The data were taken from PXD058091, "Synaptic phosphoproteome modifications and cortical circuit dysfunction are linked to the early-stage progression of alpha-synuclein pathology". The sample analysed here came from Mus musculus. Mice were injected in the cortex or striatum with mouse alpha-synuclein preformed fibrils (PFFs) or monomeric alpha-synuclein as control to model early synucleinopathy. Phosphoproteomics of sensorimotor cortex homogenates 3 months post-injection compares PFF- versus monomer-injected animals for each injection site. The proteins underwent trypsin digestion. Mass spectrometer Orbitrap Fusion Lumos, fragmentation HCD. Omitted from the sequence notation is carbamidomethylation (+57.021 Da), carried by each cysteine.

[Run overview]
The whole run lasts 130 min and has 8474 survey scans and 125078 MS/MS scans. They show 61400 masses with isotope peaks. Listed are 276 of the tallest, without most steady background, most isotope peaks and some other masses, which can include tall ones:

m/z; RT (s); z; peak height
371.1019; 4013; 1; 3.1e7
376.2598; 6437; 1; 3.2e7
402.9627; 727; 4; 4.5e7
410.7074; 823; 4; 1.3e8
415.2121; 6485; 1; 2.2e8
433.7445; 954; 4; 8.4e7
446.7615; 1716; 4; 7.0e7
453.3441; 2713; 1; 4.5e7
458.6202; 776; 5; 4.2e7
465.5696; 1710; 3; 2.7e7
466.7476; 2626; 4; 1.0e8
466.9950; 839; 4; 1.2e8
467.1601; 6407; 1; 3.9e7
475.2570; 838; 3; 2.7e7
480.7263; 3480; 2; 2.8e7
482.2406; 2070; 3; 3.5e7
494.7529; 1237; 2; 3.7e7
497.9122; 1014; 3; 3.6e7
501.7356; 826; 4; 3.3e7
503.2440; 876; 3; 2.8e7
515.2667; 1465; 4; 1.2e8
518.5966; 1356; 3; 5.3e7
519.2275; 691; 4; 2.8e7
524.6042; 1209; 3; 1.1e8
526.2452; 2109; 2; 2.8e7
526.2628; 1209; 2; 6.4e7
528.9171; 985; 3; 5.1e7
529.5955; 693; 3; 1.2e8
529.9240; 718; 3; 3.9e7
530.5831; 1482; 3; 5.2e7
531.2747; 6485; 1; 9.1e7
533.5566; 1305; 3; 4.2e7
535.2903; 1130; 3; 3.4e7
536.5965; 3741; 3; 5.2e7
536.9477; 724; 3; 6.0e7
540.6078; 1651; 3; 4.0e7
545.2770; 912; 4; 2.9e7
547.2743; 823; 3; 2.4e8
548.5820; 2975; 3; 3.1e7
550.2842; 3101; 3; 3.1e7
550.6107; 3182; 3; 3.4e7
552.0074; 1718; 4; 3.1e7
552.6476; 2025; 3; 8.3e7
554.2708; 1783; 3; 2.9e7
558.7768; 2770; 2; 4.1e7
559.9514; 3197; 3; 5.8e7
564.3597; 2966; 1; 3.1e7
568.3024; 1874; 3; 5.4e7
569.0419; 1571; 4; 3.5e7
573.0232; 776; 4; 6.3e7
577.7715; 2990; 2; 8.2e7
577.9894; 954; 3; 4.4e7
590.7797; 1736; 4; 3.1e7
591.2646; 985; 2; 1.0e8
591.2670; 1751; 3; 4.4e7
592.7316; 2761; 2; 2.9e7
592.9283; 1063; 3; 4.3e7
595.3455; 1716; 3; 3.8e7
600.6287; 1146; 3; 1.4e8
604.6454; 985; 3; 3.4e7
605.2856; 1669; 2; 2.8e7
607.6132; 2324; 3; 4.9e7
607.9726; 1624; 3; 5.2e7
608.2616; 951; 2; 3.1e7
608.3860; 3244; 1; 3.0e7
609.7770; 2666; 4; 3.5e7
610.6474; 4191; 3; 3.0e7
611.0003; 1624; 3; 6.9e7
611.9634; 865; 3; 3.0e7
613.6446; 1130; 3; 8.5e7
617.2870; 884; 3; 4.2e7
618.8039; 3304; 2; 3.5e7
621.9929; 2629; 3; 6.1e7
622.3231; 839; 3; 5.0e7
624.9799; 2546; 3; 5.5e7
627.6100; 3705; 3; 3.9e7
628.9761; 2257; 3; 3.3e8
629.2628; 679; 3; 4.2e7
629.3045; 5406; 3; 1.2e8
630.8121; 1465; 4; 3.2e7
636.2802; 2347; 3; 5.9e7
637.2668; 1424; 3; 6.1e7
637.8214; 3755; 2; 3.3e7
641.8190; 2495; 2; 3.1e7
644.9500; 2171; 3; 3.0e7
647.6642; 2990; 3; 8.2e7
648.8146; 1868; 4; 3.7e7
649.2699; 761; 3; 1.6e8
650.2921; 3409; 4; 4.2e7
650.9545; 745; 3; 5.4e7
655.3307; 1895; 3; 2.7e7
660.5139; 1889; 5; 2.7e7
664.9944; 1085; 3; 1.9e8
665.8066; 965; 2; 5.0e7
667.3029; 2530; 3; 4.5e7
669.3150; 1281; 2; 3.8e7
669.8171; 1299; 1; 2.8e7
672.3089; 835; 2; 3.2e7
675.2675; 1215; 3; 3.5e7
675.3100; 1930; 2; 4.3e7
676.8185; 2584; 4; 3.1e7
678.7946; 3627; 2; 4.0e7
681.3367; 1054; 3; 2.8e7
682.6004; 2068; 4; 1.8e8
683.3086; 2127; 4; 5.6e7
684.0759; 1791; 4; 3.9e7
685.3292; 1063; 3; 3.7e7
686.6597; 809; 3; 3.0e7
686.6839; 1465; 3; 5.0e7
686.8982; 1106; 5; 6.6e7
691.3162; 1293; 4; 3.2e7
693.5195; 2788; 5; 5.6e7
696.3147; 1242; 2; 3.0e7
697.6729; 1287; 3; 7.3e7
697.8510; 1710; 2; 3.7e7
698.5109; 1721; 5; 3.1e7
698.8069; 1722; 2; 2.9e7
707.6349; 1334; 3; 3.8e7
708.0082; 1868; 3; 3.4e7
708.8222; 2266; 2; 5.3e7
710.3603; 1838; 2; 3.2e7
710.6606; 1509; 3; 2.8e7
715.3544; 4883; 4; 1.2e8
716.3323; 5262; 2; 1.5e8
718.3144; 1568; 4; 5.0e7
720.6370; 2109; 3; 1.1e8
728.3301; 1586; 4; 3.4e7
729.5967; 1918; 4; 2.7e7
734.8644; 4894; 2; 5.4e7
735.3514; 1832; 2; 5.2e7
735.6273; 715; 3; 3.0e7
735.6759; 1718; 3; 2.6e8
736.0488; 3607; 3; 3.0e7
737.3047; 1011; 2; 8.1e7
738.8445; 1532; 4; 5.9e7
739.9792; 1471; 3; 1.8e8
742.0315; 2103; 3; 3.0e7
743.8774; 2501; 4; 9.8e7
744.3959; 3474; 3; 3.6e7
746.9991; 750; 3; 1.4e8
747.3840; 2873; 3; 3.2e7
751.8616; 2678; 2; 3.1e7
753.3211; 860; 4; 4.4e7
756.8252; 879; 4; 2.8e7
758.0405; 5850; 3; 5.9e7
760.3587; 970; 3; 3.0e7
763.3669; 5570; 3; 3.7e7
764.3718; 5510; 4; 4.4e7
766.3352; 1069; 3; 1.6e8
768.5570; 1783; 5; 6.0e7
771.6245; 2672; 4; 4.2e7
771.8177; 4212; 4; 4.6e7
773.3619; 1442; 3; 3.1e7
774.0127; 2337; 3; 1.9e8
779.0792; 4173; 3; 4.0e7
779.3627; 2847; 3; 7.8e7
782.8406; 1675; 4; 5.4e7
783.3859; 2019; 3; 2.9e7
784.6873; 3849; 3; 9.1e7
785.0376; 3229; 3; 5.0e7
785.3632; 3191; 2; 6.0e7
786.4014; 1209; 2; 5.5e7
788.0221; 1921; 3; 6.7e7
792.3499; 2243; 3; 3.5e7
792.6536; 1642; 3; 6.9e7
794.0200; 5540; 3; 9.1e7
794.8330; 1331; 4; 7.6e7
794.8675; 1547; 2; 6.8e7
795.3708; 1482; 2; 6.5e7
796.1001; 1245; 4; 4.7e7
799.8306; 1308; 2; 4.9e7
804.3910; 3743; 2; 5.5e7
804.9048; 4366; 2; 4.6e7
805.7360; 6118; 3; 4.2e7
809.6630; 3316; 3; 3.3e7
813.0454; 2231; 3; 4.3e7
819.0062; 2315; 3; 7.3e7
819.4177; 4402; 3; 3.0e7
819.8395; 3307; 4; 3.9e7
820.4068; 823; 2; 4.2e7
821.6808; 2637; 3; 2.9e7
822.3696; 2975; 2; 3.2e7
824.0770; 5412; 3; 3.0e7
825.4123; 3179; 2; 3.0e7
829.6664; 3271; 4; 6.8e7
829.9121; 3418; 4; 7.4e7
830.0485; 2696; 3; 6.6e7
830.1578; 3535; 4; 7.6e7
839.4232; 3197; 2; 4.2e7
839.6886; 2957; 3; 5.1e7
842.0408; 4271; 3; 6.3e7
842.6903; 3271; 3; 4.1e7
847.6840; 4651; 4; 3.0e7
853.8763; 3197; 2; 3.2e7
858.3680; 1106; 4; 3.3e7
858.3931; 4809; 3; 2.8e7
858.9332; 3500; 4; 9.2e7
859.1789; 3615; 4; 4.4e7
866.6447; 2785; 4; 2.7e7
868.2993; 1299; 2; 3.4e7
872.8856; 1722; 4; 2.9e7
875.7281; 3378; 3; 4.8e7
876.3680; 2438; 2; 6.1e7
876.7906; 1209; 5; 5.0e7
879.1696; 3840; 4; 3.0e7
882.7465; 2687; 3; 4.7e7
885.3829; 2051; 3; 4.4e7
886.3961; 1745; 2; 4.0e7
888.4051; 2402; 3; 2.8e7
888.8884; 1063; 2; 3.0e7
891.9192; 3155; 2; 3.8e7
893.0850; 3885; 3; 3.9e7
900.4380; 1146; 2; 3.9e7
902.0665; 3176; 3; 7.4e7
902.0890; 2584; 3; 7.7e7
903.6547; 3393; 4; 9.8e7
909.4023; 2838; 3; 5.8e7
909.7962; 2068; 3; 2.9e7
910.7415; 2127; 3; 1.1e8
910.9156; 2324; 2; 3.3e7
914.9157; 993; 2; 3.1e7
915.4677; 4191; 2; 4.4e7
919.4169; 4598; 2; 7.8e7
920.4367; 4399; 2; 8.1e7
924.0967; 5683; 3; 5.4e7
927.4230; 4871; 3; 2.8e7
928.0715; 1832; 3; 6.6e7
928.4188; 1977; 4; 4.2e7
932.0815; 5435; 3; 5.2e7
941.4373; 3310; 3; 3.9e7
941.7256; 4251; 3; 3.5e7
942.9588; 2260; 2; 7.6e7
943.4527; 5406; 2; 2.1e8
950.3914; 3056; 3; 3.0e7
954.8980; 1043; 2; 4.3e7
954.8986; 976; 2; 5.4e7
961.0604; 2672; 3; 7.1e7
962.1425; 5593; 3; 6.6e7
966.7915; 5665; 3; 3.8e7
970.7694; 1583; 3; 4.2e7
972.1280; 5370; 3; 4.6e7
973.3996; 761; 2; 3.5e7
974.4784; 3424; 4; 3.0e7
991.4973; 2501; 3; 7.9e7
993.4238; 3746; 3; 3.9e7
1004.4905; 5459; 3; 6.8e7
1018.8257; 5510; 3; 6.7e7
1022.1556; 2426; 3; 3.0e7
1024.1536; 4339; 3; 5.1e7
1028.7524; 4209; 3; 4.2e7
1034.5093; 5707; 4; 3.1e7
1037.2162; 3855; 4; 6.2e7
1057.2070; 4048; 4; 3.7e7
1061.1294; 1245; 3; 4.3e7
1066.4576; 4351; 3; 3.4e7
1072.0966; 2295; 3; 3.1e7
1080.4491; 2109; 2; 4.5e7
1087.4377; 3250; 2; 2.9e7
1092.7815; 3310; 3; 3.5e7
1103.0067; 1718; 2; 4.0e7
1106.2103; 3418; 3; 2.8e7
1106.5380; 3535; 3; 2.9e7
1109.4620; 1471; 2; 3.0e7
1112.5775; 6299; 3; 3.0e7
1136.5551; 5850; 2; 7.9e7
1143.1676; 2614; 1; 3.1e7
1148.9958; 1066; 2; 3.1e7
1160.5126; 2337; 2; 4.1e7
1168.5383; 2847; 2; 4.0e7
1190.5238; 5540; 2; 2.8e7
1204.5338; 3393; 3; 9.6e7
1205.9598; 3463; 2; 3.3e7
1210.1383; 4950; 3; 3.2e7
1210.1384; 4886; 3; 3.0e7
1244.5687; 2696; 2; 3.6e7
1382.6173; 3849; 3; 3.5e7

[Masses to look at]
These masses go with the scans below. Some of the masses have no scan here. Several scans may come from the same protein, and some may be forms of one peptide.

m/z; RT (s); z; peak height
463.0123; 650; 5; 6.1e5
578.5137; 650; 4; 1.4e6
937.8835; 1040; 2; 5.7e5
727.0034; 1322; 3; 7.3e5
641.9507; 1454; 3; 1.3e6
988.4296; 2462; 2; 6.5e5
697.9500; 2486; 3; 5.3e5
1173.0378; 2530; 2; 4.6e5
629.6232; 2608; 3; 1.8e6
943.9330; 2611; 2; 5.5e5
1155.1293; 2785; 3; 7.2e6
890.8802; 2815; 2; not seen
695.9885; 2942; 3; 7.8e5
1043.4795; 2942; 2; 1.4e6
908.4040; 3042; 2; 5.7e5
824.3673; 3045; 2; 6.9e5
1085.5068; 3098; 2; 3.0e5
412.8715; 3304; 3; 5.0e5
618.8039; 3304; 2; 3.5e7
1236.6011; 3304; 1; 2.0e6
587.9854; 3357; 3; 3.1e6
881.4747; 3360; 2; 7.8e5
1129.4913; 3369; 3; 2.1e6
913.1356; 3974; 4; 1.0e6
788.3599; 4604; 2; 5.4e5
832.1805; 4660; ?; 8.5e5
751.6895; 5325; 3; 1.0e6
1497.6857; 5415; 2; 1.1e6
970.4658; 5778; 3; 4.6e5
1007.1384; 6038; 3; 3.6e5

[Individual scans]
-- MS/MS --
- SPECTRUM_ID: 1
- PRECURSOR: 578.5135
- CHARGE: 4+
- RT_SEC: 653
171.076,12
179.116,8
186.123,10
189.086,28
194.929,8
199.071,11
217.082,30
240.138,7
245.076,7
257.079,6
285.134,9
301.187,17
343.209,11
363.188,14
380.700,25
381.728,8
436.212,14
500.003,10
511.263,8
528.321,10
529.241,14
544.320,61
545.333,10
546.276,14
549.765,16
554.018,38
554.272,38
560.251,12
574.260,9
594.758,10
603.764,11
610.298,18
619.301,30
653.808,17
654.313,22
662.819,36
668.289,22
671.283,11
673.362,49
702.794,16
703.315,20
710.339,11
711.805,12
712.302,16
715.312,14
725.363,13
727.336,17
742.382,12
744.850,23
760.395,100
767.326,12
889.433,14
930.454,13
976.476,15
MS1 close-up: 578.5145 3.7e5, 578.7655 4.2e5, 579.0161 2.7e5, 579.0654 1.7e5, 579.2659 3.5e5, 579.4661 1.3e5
Matches:
- SESHRKS(+79.97)LGSGESESESRPGK [90%]
- SESHRKSLGS(+79.97)GESESESRPGK [5%]
Annotation (top candidate): 301.19 = y3+, 544.32 = y5+, 673.36 = y6+, 760.40 = y7+, 380.70 = y7++, 889.43 = y8+, 976.48 = y9+, 710.34 = y14++, 217.08 = b2+, 725.36 = b6+, 363.19 = b6++, 603.76 = b11++, 668.29 = b12++, 711.81 = b13++, 186.12 = y2-H2O+, 742.38 = y7-H2O+, 436.21 = y8-H2O++, 744.85 = y15-H3PO4++, 199.07 = b2-H2O+, 594.76 = b11-H2O++, 619.30 = b12-H3PO4++, 662.82 = b13-H3PO4++, 702.79 = b13-H2O++, 727.34 = b14-H3PO4++, 767.33 = b14-H2O++, 189.09 = a2+, 554.02 = precursor-H3PO4++++, 574.26 = precursor-NH3++++, 554.27 = precursor-H3PO4++++ iso1, 712.30 = b13++ iso1

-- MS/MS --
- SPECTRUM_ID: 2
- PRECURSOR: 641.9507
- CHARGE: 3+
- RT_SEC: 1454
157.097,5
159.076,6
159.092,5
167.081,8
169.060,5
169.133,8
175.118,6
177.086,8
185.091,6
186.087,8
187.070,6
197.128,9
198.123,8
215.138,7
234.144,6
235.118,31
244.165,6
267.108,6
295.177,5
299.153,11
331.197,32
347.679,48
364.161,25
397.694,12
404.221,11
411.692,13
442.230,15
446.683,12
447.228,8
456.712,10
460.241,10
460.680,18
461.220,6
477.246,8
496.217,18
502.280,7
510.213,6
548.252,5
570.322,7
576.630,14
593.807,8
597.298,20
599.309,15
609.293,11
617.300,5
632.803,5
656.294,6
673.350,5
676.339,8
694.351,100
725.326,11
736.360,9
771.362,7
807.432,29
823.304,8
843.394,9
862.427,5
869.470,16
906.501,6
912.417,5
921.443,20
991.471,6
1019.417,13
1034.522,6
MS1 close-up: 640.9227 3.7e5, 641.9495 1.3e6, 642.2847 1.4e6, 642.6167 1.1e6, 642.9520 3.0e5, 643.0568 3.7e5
Matches:
- ANS(+79.97)KSEGS(+79.97)PVLPHEPSK [65%]
- ANSKS(+79.97)EGS(+79.97)PVLPHEPSK [25%]
Annotation (top candidate): 234.14 = y2+, 331.20 = y3+, 460.24 = y4+, 597.30 = y5+, 299.15 = y5++, 694.35 = y6+, 347.68 = y6++, 807.43 = y7+, 404.22 = y7++, 906.50 = y8+, 502.28 = y9++, 186.09 = b2+, 157.10 = y3-H2O++, 442.23 = y4-H2O+, 676.34 = y6-H2O+, 169.06 = b2-NH3+, 656.29 = b7-H3PO4+, 823.30 = b8-H3PO4+, 460.68 = b9-H3PO4++, 1019.42 = b10-H3PO4+, 510.21 = b10-H3PO4++, 159.08 = int. EG-CO, 167.08 = int. PS-H2O, 169.13 = int. PV-CO, 185.09 = int. PS, 187.07 = int. EG, 197.13 = int. PV, 235.12 = int. PH, 267.11 = int. HE, 364.16 = int. PHE, 477.25 = int. LPHE

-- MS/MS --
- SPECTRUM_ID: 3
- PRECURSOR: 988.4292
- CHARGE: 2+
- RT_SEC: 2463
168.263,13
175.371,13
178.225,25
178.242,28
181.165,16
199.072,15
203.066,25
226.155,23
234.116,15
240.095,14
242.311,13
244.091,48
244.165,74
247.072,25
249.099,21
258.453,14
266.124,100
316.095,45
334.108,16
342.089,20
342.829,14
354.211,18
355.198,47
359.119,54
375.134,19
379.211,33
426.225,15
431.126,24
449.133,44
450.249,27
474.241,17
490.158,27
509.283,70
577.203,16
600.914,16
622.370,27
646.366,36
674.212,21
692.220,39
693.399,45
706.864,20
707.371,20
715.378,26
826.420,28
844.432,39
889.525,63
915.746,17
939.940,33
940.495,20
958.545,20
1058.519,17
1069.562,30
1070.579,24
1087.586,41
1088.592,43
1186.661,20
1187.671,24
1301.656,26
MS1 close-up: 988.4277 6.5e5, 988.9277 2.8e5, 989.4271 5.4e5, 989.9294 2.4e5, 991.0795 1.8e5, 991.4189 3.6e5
Matches:
- DSMDQDVES(+79.97)PVAIHQPK [99%]
Annotation: 244.17 = y2+, 509.28 = y4+, 622.37 = y5+, 693.40 = y6+, 889.53 = y8+, 203.07 = b2+, 334.11 = b3+, 449.13 = b4+, 692.22 = b6+, 226.16 = y2-H2O+, 354.21 = y3-H2O+, 355.20 = y3-NH3+, 958.55 = y9-H3PO4+, 1087.59 = y10-H3PO4+, 1186.66 = y11-H3PO4+, 715.38 = y13-H3PO4++, 316.10 = b3-H2O+, 431.13 = b4-H2O+, 674.21 = b6-H2O+, 359.12 = int. DQD, 375.13 = int. MDQ, 379.21 = int. IHQ, 450.25 = int. AIHQ, 490.16 = int. MDQD, 646.37 = int. PVAIHQ, 1088.59 = y10-H3PO4+ iso1, 1187.67 = y11-H3PO4+ iso1

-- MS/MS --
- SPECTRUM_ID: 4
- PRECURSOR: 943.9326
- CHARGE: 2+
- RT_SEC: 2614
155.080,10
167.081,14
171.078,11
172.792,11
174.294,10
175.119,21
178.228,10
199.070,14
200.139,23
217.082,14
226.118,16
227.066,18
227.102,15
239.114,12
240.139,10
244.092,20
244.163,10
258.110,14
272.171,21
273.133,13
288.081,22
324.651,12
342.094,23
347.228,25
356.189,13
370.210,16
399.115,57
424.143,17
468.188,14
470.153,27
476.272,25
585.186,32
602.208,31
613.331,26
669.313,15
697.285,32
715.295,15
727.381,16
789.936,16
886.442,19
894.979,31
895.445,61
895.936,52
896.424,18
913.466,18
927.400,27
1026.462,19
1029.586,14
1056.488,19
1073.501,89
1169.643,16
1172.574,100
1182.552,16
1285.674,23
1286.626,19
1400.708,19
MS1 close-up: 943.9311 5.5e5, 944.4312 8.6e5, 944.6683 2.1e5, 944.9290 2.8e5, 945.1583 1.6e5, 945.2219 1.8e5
Matches:
- EDDGANIVCSVNHESLK [99%]
Annotation: 347.23 = y3+, 476.27 = y4+, 613.33 = y5+, 727.38 = y6+, 913.47 = y8+, 1073.50 = y9+, 1172.57 = y10+, 1285.67 = y11+, 602.21 = b6+, 715.30 = b7+, 1056.49 = y9-NH3+, 227.07 = b2-H2O+, 342.09 = b3-H2O+, 399.12 = b4-H2O+, 470.15 = b5-H2O+, 585.19 = b6-NH3+, 697.29 = b7-H2O+, 217.08 = a2+, 244.09 = int. DGA, 288.08 = int. DDG, 468.19 = int. NHES

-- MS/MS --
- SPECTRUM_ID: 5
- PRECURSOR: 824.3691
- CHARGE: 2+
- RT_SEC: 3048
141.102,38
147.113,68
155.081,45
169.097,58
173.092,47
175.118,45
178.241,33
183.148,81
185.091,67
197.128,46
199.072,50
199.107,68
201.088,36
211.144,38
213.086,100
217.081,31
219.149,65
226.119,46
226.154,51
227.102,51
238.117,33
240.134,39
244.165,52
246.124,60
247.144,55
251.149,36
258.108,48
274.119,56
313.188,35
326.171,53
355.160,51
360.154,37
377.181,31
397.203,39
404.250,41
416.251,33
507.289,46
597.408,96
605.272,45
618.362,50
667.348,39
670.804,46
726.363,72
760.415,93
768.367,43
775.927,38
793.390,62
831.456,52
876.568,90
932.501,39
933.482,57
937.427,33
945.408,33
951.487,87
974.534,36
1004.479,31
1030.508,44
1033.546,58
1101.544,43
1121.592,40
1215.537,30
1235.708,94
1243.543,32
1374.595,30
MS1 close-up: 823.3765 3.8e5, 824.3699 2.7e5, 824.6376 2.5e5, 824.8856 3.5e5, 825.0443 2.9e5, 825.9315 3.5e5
Matches:
- SWS(+79.97)SSTTAGGLEGTVK [50%]
- SWSS(+79.97)STTAGGLEGTVK [30%]
- SWSSS(+79.97)TTAGGLEGTVK [5%]
Annotation (top candidate): 147.11 = y1+, 404.25 = y4+, 760.42 = y8+, 831.46 = y9+, 932.50 = y10+, 1033.55 = y11+, 1374.60 = y14+, 274.12 = b2+, 246.12 = a2+

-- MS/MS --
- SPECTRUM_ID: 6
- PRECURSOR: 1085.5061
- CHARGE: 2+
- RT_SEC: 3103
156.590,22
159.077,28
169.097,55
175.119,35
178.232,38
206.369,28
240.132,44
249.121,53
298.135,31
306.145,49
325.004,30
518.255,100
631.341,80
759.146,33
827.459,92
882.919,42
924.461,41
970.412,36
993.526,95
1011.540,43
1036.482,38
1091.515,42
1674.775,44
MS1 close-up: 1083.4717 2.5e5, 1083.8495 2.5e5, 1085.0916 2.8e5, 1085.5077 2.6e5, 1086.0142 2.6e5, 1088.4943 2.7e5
Matches:
- SAFTPATATGSSPS(+79.97)PVLGQGEK [55%]
- SAFTPATATGSS(+79.97)PSPVLGQGEK [10%]
- SAFTPAT(+79.97)ATGSSPSPVLGQGEK [5%]
- SAFTPATAT(+79.97)GSSPSPVLGQGEK [5%]
Annotation (top candidate): 518.26 = y5+, 631.34 = y6+, 827.46 = y8+, 1091.52 = y10+, 159.08 = b2+, 306.15 = b3+, 169.10 = int. PA, 249.12 = int. FT

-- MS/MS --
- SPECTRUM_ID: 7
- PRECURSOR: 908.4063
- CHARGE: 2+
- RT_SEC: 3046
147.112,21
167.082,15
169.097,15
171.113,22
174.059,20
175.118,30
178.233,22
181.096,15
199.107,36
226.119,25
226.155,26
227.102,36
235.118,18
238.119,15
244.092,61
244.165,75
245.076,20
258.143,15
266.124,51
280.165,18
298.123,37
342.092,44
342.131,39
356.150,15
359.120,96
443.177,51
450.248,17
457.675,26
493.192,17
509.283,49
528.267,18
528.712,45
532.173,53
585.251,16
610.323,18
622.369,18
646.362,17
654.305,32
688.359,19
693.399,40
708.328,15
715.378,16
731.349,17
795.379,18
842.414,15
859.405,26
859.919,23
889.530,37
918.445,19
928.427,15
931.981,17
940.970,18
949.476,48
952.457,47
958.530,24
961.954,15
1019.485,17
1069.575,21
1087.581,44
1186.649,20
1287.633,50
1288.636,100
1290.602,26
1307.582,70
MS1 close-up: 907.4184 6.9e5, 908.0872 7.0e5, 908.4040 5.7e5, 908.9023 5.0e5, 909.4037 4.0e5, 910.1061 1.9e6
Relative to scan 3, the neutral mass is about 160.05 Da lighter. Shared peaks include that scan's y2+, y4+, y5+, y6+ and y8+. Moved by the same mass: that scan's b3+ to 174.06 (b1+ here), b6+ to 532.17 (b4+ here).
Matches:
- (+42.01)-MDQDVES(+79.97)PVAIHQPK [99%]
Annotation: 147.11 = y1+, 244.17 = y2+, 509.28 = y4+, 622.37 = y5+, 693.40 = y6+, 889.53 = y8+, 174.06 = b1+, 532.17 = b4+, 226.16 = y2-H2O+, 1087.58 = y10-H3PO4+, 1186.65 = y11-H3PO4+, 715.38 = y13-H3PO4++, 859.41 = precursor-H3PO4++, 359.12 = int. DQD, 450.25 = int. AIHQ

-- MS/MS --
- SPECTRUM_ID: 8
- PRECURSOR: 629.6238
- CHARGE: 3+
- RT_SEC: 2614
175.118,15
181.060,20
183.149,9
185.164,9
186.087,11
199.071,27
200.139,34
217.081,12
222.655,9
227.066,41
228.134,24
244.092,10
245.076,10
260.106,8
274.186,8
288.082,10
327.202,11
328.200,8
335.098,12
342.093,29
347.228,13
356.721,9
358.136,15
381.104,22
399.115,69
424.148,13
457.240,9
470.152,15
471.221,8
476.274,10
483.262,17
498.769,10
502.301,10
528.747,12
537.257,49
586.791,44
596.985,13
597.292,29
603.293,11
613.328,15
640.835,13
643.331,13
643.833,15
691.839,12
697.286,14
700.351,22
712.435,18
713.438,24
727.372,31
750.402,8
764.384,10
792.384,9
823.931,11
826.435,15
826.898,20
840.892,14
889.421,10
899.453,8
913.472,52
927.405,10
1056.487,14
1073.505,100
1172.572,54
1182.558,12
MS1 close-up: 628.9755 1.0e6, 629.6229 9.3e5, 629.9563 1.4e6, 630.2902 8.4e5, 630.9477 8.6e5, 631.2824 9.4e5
Same neutral mass as scan 4, in a different charge state and at about the same time. Shared peaks include scan 4's y3+, y4+, y5+, y6+, y8+, y9+ and y10+.
Matches:
- EDDGANIVCSVNHESLK [99%]
Annotation: 347.23 = y3+, 476.27 = y4+, 613.33 = y5+, 727.37 = y6+, 826.44 = y7+, 913.47 = y8+, 457.24 = y8++, 1073.51 = y9+, 537.26 = y9++, 1172.57 = y10+, 586.79 = y10++, 643.33 = y11++, 700.35 = y12++, 764.38 = y14++, 245.08 = b2+, 1056.49 = y9-NH3+, 528.75 = y9-NH3++, 691.84 = y12-NH3++, 227.07 = b2-H2O+, 342.09 = b3-H2O+, 399.12 = b4-H2O+, 470.15 = b5-H2O+, 697.29 = b7-H2O+, 217.08 = a2+, 186.09 = int. AN, 200.14 = int. NI-CO, 228.13 = int. NI, 244.09 = int. DGA, 260.11 = int. VC, 288.08 = int. DDG, 327.20 = int. NIV, 358.14 = int. DGAN, 643.83 = y11++ iso1

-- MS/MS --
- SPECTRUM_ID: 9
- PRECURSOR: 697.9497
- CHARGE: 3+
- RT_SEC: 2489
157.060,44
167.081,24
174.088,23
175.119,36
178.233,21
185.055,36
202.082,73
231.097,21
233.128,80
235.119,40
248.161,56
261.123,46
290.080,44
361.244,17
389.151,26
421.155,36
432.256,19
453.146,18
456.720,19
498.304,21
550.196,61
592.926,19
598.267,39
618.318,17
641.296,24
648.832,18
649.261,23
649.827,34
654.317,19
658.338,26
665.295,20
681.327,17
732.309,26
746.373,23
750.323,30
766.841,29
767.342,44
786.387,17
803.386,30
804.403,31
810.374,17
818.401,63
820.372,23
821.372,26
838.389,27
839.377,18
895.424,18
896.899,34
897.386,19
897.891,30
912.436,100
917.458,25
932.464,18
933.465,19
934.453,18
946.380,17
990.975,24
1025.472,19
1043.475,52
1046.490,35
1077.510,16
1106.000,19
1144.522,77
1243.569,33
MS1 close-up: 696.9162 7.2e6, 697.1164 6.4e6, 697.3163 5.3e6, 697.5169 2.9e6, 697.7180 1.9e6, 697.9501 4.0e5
Matches:
- SNPYCEVTMGS(+79.97)QCHITK [99%]
Annotation: 248.16 = y2+, 361.24 = y3+, 498.30 = y4+, 658.34 = y5+, 786.39 = y6+, 202.08 = b2+, 912.44 = y8-H3PO4+, 456.72 = y8-H3PO4++, 1043.48 = y9-H3PO4+, 1144.52 = y10-H3PO4+, 766.84 = y13-H3PO4++, 896.90 = y15-H3PO4++, 185.06 = b2-NH3+, 174.09 = a2+, 665.30 = precursor-H3PO4+++, 389.15 = int. CEV, 421.16 = int. PYC, 453.15 = int. YCE, 550.20 = int. PYCE, 649.26 = int. PYCEV, 767.34 = y13-H3PO4++ iso1

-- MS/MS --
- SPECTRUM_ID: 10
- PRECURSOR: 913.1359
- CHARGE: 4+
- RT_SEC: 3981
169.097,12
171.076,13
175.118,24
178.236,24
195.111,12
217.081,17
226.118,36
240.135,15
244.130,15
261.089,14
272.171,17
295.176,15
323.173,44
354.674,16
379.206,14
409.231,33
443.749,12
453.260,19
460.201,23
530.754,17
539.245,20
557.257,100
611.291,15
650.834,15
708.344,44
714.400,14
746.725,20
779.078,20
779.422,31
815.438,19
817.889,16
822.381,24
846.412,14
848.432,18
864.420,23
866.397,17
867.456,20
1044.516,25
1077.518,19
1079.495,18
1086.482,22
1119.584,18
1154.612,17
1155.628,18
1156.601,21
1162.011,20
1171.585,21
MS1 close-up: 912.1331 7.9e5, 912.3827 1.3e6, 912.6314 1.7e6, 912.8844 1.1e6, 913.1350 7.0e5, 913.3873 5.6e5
Matches:
- EDT(+79.97)GCNLQHISDRENIDDLNMEFNPSDHPR isolated at M+1 [30%]
- EDTGCNLQHIS(+79.97)DRENIDDLNMEFNPSDHPR isolated at M+1 [25%]
Annotation (top candidate): 175.12 = y1+, 272.17 = y2+, 409.23 = y3+, 611.29 = y5+, 708.34 = y6+, 354.67 = y6++, 822.38 = y7+, 217.08 = a2+

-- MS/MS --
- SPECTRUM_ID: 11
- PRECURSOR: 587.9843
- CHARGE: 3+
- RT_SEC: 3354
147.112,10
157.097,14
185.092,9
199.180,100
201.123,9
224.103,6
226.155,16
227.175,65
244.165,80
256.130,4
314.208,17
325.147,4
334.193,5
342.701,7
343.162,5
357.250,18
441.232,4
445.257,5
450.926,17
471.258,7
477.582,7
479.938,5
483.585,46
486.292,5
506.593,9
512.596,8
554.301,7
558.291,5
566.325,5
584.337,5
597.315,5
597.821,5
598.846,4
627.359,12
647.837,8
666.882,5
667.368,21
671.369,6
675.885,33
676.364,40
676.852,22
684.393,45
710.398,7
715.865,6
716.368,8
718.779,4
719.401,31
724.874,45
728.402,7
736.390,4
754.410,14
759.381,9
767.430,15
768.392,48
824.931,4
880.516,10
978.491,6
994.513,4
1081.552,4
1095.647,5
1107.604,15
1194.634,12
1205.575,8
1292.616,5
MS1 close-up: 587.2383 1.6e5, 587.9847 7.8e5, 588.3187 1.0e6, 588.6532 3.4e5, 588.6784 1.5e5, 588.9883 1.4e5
Matches:
- LLSPGTSKIT(+79.97)PTELPK [98%]
Annotation: 147.11 = y1+, 244.17 = y2+, 357.25 = y3+, 486.29 = y4+, 684.39 = y6+, 342.70 = y6++, 978.49 = y8+, 597.32 = y10++, 647.84 = y11++, 724.87 = y13++, 483.59 = y13+++, 768.39 = y14++, 512.60 = y14+++, 824.93 = y15++, 227.18 = b2+, 314.21 = b3+, 226.16 = y2-H2O+, 667.37 = y6-NH3+, 1095.65 = y10-H3PO4+, 598.85 = y11-H3PO4++, 627.36 = y12-H3PO4++, 675.89 = y13-H3PO4++, 715.87 = y13-H2O++, 719.40 = y14-H3PO4++, 759.38 = y14-H2O++, 767.43 = b8-NH3+, 880.52 = b9-NH3+, 199.18 = a2+, 157.10 = int. SP-CO, 185.09 = int. SP, 201.12 = int. LS, 256.13 = int. PGT, 343.16 = int. SPGT, 441.23 = int. PTEL, 471.26 = int. PGTSK, 584.34 = int. PGTSKI, 597.82 = y10++ iso1, 716.37 = y13-H2O++ iso1

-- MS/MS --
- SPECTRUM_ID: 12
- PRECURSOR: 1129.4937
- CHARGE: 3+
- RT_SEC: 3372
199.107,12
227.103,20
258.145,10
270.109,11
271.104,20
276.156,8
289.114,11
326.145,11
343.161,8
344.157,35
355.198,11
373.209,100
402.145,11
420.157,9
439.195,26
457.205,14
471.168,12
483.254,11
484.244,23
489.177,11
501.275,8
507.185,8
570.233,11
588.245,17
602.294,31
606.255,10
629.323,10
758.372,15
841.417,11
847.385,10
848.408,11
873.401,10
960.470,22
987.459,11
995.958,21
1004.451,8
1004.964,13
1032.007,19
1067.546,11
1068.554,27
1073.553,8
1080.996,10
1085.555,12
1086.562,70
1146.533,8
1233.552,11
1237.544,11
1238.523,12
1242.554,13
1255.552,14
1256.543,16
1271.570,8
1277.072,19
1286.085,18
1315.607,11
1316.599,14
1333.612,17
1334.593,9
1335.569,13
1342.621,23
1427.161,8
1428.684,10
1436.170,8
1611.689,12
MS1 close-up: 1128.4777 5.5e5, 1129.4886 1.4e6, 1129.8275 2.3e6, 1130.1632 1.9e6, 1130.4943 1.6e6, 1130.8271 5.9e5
Matches:
- SGSGMSVISSSSVDQRLPEEPS(+79.97)SEDEQQPEK [50%]
- SGSGMSVISSSSVDQRLPEEPSS(+79.97)EDEQQPEK [30%]
Annotation (top candidate): 276.16 = y2+, 373.21 = y3+, 501.28 = y4+, 629.32 = y5+, 758.37 = y6+, 873.40 = y7+, 1334.59 = y23++, 289.11 = b4+, 420.16 = b5+, 507.19 = b6+, 606.26 = b7+, 258.15 = y2-H2O+, 355.20 = y3-H2O+, 483.25 = y4-H2O+, 484.24 = y4-NH3+, 1255.55 = y11-H3PO4+, 1004.45 = y17-H3PO4++, 1238.52 = y21-H2O++, 271.10 = b4-H2O+, 402.15 = b5-H2O+, 489.18 = b6-H2O+, 588.25 = b7-H2O+, 1611.69 = b30-H2O++, 343.16 = int. VDQ

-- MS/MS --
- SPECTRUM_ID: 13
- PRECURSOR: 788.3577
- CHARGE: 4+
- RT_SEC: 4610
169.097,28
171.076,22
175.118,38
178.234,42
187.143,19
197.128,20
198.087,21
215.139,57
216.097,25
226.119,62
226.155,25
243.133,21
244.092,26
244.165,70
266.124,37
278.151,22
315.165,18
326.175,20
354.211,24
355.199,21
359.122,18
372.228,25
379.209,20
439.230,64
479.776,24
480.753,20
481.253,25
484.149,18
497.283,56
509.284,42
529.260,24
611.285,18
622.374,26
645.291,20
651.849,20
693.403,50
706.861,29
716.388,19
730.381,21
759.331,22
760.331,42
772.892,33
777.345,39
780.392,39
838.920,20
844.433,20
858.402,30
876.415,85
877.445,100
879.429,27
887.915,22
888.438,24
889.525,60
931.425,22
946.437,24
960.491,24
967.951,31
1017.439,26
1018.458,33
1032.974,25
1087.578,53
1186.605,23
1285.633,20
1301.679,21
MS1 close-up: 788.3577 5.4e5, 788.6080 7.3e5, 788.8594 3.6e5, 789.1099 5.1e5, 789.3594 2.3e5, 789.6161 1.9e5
Relative to scan 3, the neutral mass is about 1174.56 Da heavier. Shared peaks include that scan's y2+, y4+, y5+, y6+ and y8+.
Matches:
- LTESMTNVLEGDSMDQDVES(+79.97)PVAIHQPK [99%]
Annotation: 244.17 = y2+, 372.23 = y3+, 509.28 = y4+, 622.37 = y5+, 693.40 = y6+, 889.53 = y8+, 215.14 = b2+, 777.35 = b7+, 876.42 = b8+, 226.16 = y2-H2O+, 354.21 = y3-H2O+, 355.20 = y3-NH3+, 479.78 = y9-H3PO4++, 1087.58 = y10-H3PO4+, 1301.68 = y12-H3PO4+, 772.89 = y14-H3PO4++, 967.95 = y18-H3PO4++, 197.13 = b2-H2O+, 326.18 = b3-H2O+, 645.29 = b6-H2O+, 759.33 = b7-H2O+, 858.40 = b8-H2O+, 187.14 = a2+, 198.09 = int. TN-H2O, 216.10 = int. TN, 226.12 = int. QP, 243.13 = int. LE, 244.09 = int. DQ, 266.12 = int. HQ, 315.17 = int. TNV, 359.12 = int. DQD, 379.21 = int. IHQ

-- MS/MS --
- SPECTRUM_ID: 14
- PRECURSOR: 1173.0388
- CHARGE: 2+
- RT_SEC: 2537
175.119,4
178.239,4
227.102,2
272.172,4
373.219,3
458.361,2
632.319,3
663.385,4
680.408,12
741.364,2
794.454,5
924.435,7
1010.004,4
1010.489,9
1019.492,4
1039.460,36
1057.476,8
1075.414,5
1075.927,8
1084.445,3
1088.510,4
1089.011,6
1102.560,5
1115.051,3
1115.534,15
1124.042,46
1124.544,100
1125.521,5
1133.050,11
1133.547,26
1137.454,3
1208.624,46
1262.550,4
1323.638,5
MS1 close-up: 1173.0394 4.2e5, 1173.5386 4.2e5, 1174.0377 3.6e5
Matches:
- VEMPRQNS(+79.97)DPTSENPPLPTR [90%]
Annotation: 175.12 = y1+, 373.22 = y3+, 680.41 = y6+, 794.45 = y7+, 1208.62 = y11+, 1323.64 = y12+, 741.36 = b6+, 1137.45 = b9+, 663.39 = y6-NH3+, 1010.00 = y18-H3PO4++, 924.44 = b8-H3PO4+, 1039.46 = b9-H3PO4+, 1124.04 = precursor-H3PO4++, 1124.54 = precursor-H3PO4++ iso1

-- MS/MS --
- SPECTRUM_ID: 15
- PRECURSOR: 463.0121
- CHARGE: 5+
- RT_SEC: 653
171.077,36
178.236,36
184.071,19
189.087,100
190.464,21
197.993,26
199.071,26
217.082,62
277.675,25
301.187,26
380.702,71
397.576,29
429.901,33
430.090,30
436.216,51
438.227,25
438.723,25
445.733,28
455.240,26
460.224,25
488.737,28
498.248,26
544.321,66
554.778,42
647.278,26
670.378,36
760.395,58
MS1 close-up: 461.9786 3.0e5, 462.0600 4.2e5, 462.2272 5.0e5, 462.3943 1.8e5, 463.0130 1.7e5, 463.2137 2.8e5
Matches:
- SESHRKS(+79.97)LGSGESESESRPGK [35%]
- SESHRKSLGS(+79.97)GESESESRPGK [30%]
- SES(+79.97)HRKSLGSGESESESRPGK [15%]
- S(+79.97)ESHRKSLGSGESESESRPGK [10%]
Annotation (top candidate): 301.19 = y3+, 544.32 = y5+, 760.40 = y7+, 380.70 = y7++, 488.74 = y9++, 217.08 = b2+, 436.22 = y8-H2O++, 199.07 = b2-H2O+, 554.78 = b11-H3PO4++, 189.09 = a2+

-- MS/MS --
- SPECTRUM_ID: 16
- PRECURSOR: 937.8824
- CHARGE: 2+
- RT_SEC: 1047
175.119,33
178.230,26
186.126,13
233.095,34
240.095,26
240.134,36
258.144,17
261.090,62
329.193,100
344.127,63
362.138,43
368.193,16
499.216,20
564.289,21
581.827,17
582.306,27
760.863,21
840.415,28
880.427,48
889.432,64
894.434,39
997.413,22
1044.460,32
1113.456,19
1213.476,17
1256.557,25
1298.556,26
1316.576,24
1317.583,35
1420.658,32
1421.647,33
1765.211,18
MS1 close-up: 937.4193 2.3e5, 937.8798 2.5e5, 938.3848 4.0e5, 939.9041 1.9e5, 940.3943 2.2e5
Matches:
- METVSNASSSSNPSS(+79.97)PGR [65%]
- METVSNASSSSNPS(+79.97)SPGR [15%]
Annotation (top candidate): 175.12 = y1+, 329.19 = y3+, 1213.48 = y12+, 261.09 = b2+, 362.14 = b3+, 582.31 = y6-H3PO4+, 1044.46 = y11-H3PO4+, 1316.58 = y14-H3PO4+, 344.13 = b3-H2O+, 233.10 = a2+, 1317.58 = y14-H3PO4+ iso1

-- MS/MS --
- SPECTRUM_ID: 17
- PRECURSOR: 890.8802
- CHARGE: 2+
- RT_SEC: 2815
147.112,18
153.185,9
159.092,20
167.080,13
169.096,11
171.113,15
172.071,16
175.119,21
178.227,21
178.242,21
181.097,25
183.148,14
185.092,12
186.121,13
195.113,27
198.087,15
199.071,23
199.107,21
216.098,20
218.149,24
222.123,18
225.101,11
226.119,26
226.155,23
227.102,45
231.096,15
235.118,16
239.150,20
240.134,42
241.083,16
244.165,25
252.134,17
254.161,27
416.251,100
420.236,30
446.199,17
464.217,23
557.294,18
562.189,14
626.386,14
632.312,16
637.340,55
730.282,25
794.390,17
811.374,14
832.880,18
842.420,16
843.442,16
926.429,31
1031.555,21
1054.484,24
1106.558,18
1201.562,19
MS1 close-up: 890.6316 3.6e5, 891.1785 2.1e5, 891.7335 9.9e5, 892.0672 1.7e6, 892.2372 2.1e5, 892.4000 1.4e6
Matches:
- (-17.03)-QSS(+79.97)LTFQSSDPEHVR [55%]
- (-17.03)-QSSLT(+79.97)FQSSDPEHVR [25%]
- (-17.03)-QS(+79.97)SLTFQSSDPEHVR [10%]
Annotation (top candidate): 175.12 = y1+, 637.34 = y5+, 926.43 = y8+, 1054.48 = y9+, 1201.56 = y10+, 199.07 = b2+, 562.19 = b5-H2O+

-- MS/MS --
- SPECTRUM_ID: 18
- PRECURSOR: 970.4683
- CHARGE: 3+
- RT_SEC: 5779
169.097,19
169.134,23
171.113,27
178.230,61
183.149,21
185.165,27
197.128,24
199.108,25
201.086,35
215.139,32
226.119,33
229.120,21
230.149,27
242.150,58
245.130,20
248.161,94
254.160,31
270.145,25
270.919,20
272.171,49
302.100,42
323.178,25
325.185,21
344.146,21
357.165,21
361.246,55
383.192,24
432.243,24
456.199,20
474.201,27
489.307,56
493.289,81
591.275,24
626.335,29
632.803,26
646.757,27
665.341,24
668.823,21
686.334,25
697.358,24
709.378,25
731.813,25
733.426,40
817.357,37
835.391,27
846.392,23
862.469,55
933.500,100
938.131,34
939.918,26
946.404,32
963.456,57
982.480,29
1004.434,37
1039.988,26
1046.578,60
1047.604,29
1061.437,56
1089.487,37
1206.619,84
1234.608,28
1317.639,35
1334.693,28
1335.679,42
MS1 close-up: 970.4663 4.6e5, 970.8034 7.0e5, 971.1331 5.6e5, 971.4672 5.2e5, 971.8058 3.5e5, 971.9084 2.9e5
Matches:
- AVPRS(+79.97)PEEDGKDTLQCIAEMLQITK [99%]
Annotation: 248.16 = y2+, 361.25 = y3+, 489.31 = y4+, 733.43 = y6+, 862.47 = y7+, 933.50 = y8+, 1046.58 = y9+, 1206.62 = y10+, 1334.69 = y11+, 982.48 = y17++, 171.11 = b2+, 591.28 = b5+, 817.36 = b7+, 946.40 = b8+, 1061.44 = b9+, 731.81 = b13++, 230.15 = y2-H2O+, 1317.64 = y11-NH3+, 493.29 = b5-H3PO4+, 963.46 = b9-H3PO4+, 1039.99 = b19-H3PO4++, 169.13 = int. VP-CO, 197.13 = int. VP, 201.09 = int. AE, 215.14 = int. TL, 242.15 = int. LQ, 245.13 = int. ML, 254.16 = int. PR, 302.10 = int. EDG, 474.20 = int. CIAE

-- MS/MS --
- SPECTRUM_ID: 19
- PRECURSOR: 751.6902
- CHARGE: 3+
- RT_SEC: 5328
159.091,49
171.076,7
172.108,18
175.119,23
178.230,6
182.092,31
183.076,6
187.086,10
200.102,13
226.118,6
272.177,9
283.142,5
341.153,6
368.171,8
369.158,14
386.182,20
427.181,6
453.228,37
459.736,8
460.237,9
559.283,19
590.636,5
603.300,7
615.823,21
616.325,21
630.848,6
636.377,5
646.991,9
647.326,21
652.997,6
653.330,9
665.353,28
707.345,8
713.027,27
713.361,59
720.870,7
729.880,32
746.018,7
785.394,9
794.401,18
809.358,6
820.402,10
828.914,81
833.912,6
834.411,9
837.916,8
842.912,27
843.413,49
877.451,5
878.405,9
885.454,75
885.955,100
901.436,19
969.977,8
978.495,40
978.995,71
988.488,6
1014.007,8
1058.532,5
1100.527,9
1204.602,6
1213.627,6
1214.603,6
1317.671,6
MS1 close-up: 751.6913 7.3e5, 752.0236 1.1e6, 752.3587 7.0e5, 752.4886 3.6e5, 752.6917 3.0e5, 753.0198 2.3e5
Matches:
- QAWLS(+79.97)EEVLAQPRPDMFR [99%]
Annotation: 175.12 = y1+, 453.23 = y3+, 459.74 = y7++, 559.28 = y9++, 615.82 = y10++, 665.35 = y11++, 729.88 = y12++, 794.40 = y13++, 200.10 = b2+, 386.18 = b3+, 843.41 = b14++, 901.44 = y7-NH3+, 1100.53 = y9-NH3+, 720.87 = y12-H2O++, 785.39 = y13-H2O++, 828.91 = y14-H3PO4++, 885.45 = y15-H3PO4++, 978.50 = y16-H3PO4++, 1014.01 = y17-H3PO4++, 182.09 = b2-H2O+, 183.08 = b2-NH3+, 368.17 = b3-H2O+, 369.16 = b3-NH3+, 172.11 = a2+, 746.02 = precursor-NH3+++, 226.12 = int. QP, 159.09 = W immonium, 460.24 = y7++ iso1, 616.33 = y10++ iso1, 885.96 = y15-H3PO4++ iso1, 979.00 = y16-H3PO4++ iso1

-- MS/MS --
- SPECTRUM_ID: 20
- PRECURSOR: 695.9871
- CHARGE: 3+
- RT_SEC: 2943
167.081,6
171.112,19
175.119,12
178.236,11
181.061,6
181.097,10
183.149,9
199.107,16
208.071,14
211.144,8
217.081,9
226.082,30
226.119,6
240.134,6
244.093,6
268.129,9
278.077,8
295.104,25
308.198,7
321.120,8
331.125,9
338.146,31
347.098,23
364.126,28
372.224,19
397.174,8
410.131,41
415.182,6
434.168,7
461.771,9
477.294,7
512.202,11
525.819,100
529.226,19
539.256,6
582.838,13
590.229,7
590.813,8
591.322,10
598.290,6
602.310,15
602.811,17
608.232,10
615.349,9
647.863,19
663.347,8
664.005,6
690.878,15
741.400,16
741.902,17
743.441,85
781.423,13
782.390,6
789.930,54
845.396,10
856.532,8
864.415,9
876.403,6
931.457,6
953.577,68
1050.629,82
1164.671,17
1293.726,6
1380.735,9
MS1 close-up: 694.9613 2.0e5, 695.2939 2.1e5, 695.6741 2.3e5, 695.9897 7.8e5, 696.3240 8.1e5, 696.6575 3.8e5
Matches:
- (-17.03)-QNS(+79.97)DPTSENPPLPTRIEK [99%]
Annotation: 743.44 = y6+, 372.22 = y6++, 856.53 = y7+, 953.58 = y8+, 477.29 = y8++, 1050.63 = y9+, 525.82 = y9++, 1164.67 = y10+, 582.84 = y10++, 1293.73 = y11+, 1380.74 = y12+, 690.88 = y12++, 741.40 = y13++, 789.93 = y14++, 226.08 = b2+, 781.42 = y14-NH3++, 208.07 = b2-H2O+, 295.10 = b3-H3PO4+, 410.13 = b4-H3PO4+, 608.23 = b6-H3PO4+, 171.11 = int. PT-CO, 181.10 = int. PT-H2O, 183.15 = int. PL-CO, 199.11 = int. PT, 211.14 = int. PL, 217.08 = int. SE, 244.09 = int. EN, 308.20 = int. PPL, 331.13 = int. SEN, 415.18 = int. PTSE, 529.23 = int. PTSEN, 741.90 = y13++ iso1

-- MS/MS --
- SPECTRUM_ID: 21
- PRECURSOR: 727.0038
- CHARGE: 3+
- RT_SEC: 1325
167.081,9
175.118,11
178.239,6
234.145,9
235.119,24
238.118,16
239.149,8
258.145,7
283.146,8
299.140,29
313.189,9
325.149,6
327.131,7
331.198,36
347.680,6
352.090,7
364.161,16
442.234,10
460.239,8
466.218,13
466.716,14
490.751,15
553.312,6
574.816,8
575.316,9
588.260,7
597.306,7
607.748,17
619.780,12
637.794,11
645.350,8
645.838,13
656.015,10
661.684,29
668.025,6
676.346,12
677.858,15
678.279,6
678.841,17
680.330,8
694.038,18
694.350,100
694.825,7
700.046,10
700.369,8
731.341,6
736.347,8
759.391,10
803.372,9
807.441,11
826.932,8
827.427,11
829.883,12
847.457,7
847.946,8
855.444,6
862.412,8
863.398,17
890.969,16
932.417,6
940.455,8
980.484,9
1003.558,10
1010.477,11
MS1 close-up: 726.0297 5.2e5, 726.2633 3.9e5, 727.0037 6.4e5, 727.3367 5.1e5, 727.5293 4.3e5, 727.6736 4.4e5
Matches:
- VRANS(+79.97)KSEGS(+79.97)PVLPHEPSK [50%]
- VRANSKS(+79.97)EGS(+79.97)PVLPHEPSK [35%]
- VRANS(+79.97)KS(+79.97)EGSPVLPHEPSK [10%]
Annotation (top candidate): 234.15 = y2+, 331.20 = y3+, 460.24 = y4+, 597.31 = y5+, 694.35 = y6+, 347.68 = y6++, 807.44 = y7+, 1003.56 = y9+, 736.35 = b6+, 313.19 = y3-H2O+, 442.23 = y4-H2O+, 676.35 = y6-H2O+, 239.15 = b2-NH3+, 588.26 = b11-H3PO4++, 637.79 = b12-H3PO4++, 678.28 = b12-NH3++, 364.16 = int. PHE

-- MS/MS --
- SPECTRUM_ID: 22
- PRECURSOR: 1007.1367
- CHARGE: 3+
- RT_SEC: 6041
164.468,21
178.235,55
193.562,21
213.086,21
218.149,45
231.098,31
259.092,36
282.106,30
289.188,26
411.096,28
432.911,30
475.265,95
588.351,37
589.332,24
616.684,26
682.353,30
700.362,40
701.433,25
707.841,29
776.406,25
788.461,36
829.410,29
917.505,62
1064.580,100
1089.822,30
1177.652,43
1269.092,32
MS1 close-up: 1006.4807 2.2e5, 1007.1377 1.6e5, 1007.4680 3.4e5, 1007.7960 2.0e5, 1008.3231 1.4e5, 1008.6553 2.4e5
Matches:
- VGAGSQTVETGS(+79.97)ETEEEAIFESLIWAAK [45%]
- VGAGSQTVETGSET(+79.97)EEEAIFESLIWAAK [30%]
- VGAGSQTVET(+79.97)GSETEEEAIFESLIWAAK [10%]
Annotation (top candidate): 218.15 = y2+, 289.19 = y3+, 475.27 = y4+, 588.35 = y5+, 701.43 = y6+, 788.46 = y7+, 917.51 = y8+, 1064.58 = y9+, 1177.65 = y10+, 589.33 = y10++, 700.36 = b8+, 829.41 = b9+, 682.35 = b8-H2O+, 213.09 = int. ET-H2O, 231.10 = int. ET, 259.09 = int. EE

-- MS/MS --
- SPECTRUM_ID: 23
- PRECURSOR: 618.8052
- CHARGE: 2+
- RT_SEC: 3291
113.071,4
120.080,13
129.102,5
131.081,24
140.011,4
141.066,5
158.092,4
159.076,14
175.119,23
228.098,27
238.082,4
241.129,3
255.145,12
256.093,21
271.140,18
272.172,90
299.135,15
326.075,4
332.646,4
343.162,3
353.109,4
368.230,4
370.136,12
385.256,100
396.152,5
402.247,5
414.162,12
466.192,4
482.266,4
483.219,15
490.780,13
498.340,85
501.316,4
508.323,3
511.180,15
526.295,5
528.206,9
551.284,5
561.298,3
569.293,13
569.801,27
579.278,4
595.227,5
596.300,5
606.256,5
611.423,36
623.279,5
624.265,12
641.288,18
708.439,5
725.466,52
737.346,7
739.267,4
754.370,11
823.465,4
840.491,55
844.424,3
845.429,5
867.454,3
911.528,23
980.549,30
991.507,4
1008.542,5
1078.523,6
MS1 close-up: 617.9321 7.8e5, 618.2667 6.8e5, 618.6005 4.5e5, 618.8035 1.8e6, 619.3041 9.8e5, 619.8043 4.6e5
Matches:
- SAS(+79.97)ADNLILPR [99%]
Annotation: 175.12 = y1+, 272.17 = y2+, 385.26 = y3+, 498.34 = y4+, 611.42 = y5+, 725.47 = y6+, 840.49 = y7+, 911.53 = y8+, 1078.52 = y9+, 159.08 = b2+, 326.08 = b3+, 739.27 = b7+, 158.09 = y1-NH3+, 255.15 = y2-NH3+, 368.23 = y3-NH3+, 708.44 = y6-NH3+, 823.47 = y7-NH3+, 980.55 = y9-H3PO4+, 490.78 = y9-H3PO4++, 526.30 = y10-H3PO4++, 141.07 = b2-H2O+, 228.10 = b3-H3PO4+, 299.14 = b4-H3PO4+, 414.16 = b5-H3PO4+, 528.21 = b6-H3PO4+, 641.29 = b7-H3PO4+, 754.37 = b8-H3PO4+, 867.45 = b9-H3PO4+, 131.08 = a2+, 343.16 = int. DNL

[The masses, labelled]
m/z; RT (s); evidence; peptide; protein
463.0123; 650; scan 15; SESHRKS(+79.97)LGSGESESESRPGK (site uncertain); Rgs14
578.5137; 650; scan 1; SESHRKS(+79.97)LGSGESESESRPGK (site uncertain); Rgs14
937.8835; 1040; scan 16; METVSNASSSSNPSS(+79.97)PGR (uncertain); Pds5b, if the peptide is right
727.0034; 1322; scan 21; VRANS(+79.97)KSEGS(+79.97)PVLPHEPSK (site uncertain); Tnik
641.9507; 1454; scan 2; ANS(+79.97)KSEGS(+79.97)PVLPHEPSK (site uncertain); Tnik
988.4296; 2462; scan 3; DSMDQDVES(+79.97)PVAIHQPK; Kcnj6
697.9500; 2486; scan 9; SNPYCEVTMGS(+79.97)QCHITK; Itsn1
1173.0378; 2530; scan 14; VEMPRQNS(+79.97)DPTSENPPLPTR; Tnik
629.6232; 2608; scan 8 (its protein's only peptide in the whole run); EDDGANIVCSVNHESLK; Cadm3 (rests on one peptide)
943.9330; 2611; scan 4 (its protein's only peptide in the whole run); EDDGANIVCSVNHESLK; Cadm3 (rests on one peptide)
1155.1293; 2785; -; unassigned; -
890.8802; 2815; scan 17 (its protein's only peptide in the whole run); (-17.03)-QSS(+79.97)LTFQSSDPEHVR (site uncertain); Cobll1 (rests on one peptide)
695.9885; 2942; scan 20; (-17.03)-QNS(+79.97)DPTSENPPLPTRIEK; Tnik
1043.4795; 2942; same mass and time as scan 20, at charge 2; (-17.03)-QNS(+79.97)DPTSENPPLPTRIEK; Tnik
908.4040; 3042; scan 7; (+42.01)-MDQDVES(+79.97)PVAIHQPK; Kcnj6
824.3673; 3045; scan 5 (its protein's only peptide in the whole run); SWS(+79.97)SSTTAGGLEGTVK (site uncertain); Clip4 (rests on one peptide)
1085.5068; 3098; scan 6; SAFTPATATGSSPS(+79.97)PVLGQGEK (uncertain); Itsn1, if the peptide is right
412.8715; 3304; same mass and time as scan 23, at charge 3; SAS(+79.97)ADNLILPR; Ccny
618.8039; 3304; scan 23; SAS(+79.97)ADNLILPR; Ccny
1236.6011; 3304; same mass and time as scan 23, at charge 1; SAS(+79.97)ADNLILPR; Ccny
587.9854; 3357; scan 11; LLSPGTSKIT(+79.97)PTELPK; Itsn1
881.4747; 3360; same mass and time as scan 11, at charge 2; LLSPGTSKIT(+79.97)PTELPK; Itsn1
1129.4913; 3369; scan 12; SGSGMSVISSSSVDQRLPEEPS(+79.97)SEDEQQPEK (site uncertain); Itsn1
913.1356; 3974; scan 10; EDT(+79.97)GCNLQHISDRENIDDLNMEFNPSDHPR isolated at M+1 (only a guess); Ccny, if the peptide is right
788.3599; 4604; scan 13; LTESMTNVLEGDSMDQDVES(+79.97)PVAIHQPK; Kcnj6
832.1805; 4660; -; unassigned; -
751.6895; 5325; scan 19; QAWLS(+79.97)EEVLAQPRPDMFR; Rgs14
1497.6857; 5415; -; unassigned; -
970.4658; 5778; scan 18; AVPRS(+79.97)PEEDGKDTLQCIAEMLQITK; Inpp5f
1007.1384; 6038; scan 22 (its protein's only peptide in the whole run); VGAGSQTVETGS(+79.97)ETEEEAIFESLIWAAK (site uncertain); Gprasp1 (rests on one peptide)

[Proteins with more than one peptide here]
- Scans 1, 15 and 19: 2 peptides of Regulator of G-protein signaling 14 (Rgs14, P97492). These scans cover residues 139-156 and 283-303 of its 547 residues.
- Scans 2, 14, 20 and 21: 4 peptides of Traf2 and NCK-interacting protein kinase (Tnik, P83510). These scans cover residues 604-626 and 731-749 of its 1323 residues.
- Scans 3, 7 and 13: 3 peptides of G protein-activated inward rectifier potassium channel 2 (Kcnj6, Q0VB45). These scans cover residues 6-33 of its 425 residues.
- Scans 9, 11 and 12: 3 peptides of Intersectin-1 (Itsn1, Q9Z0R4). These scans cover residues 313-343, 1128-1143 and 1610-1626 of its 1714 residues. Scan 6 may belong here too.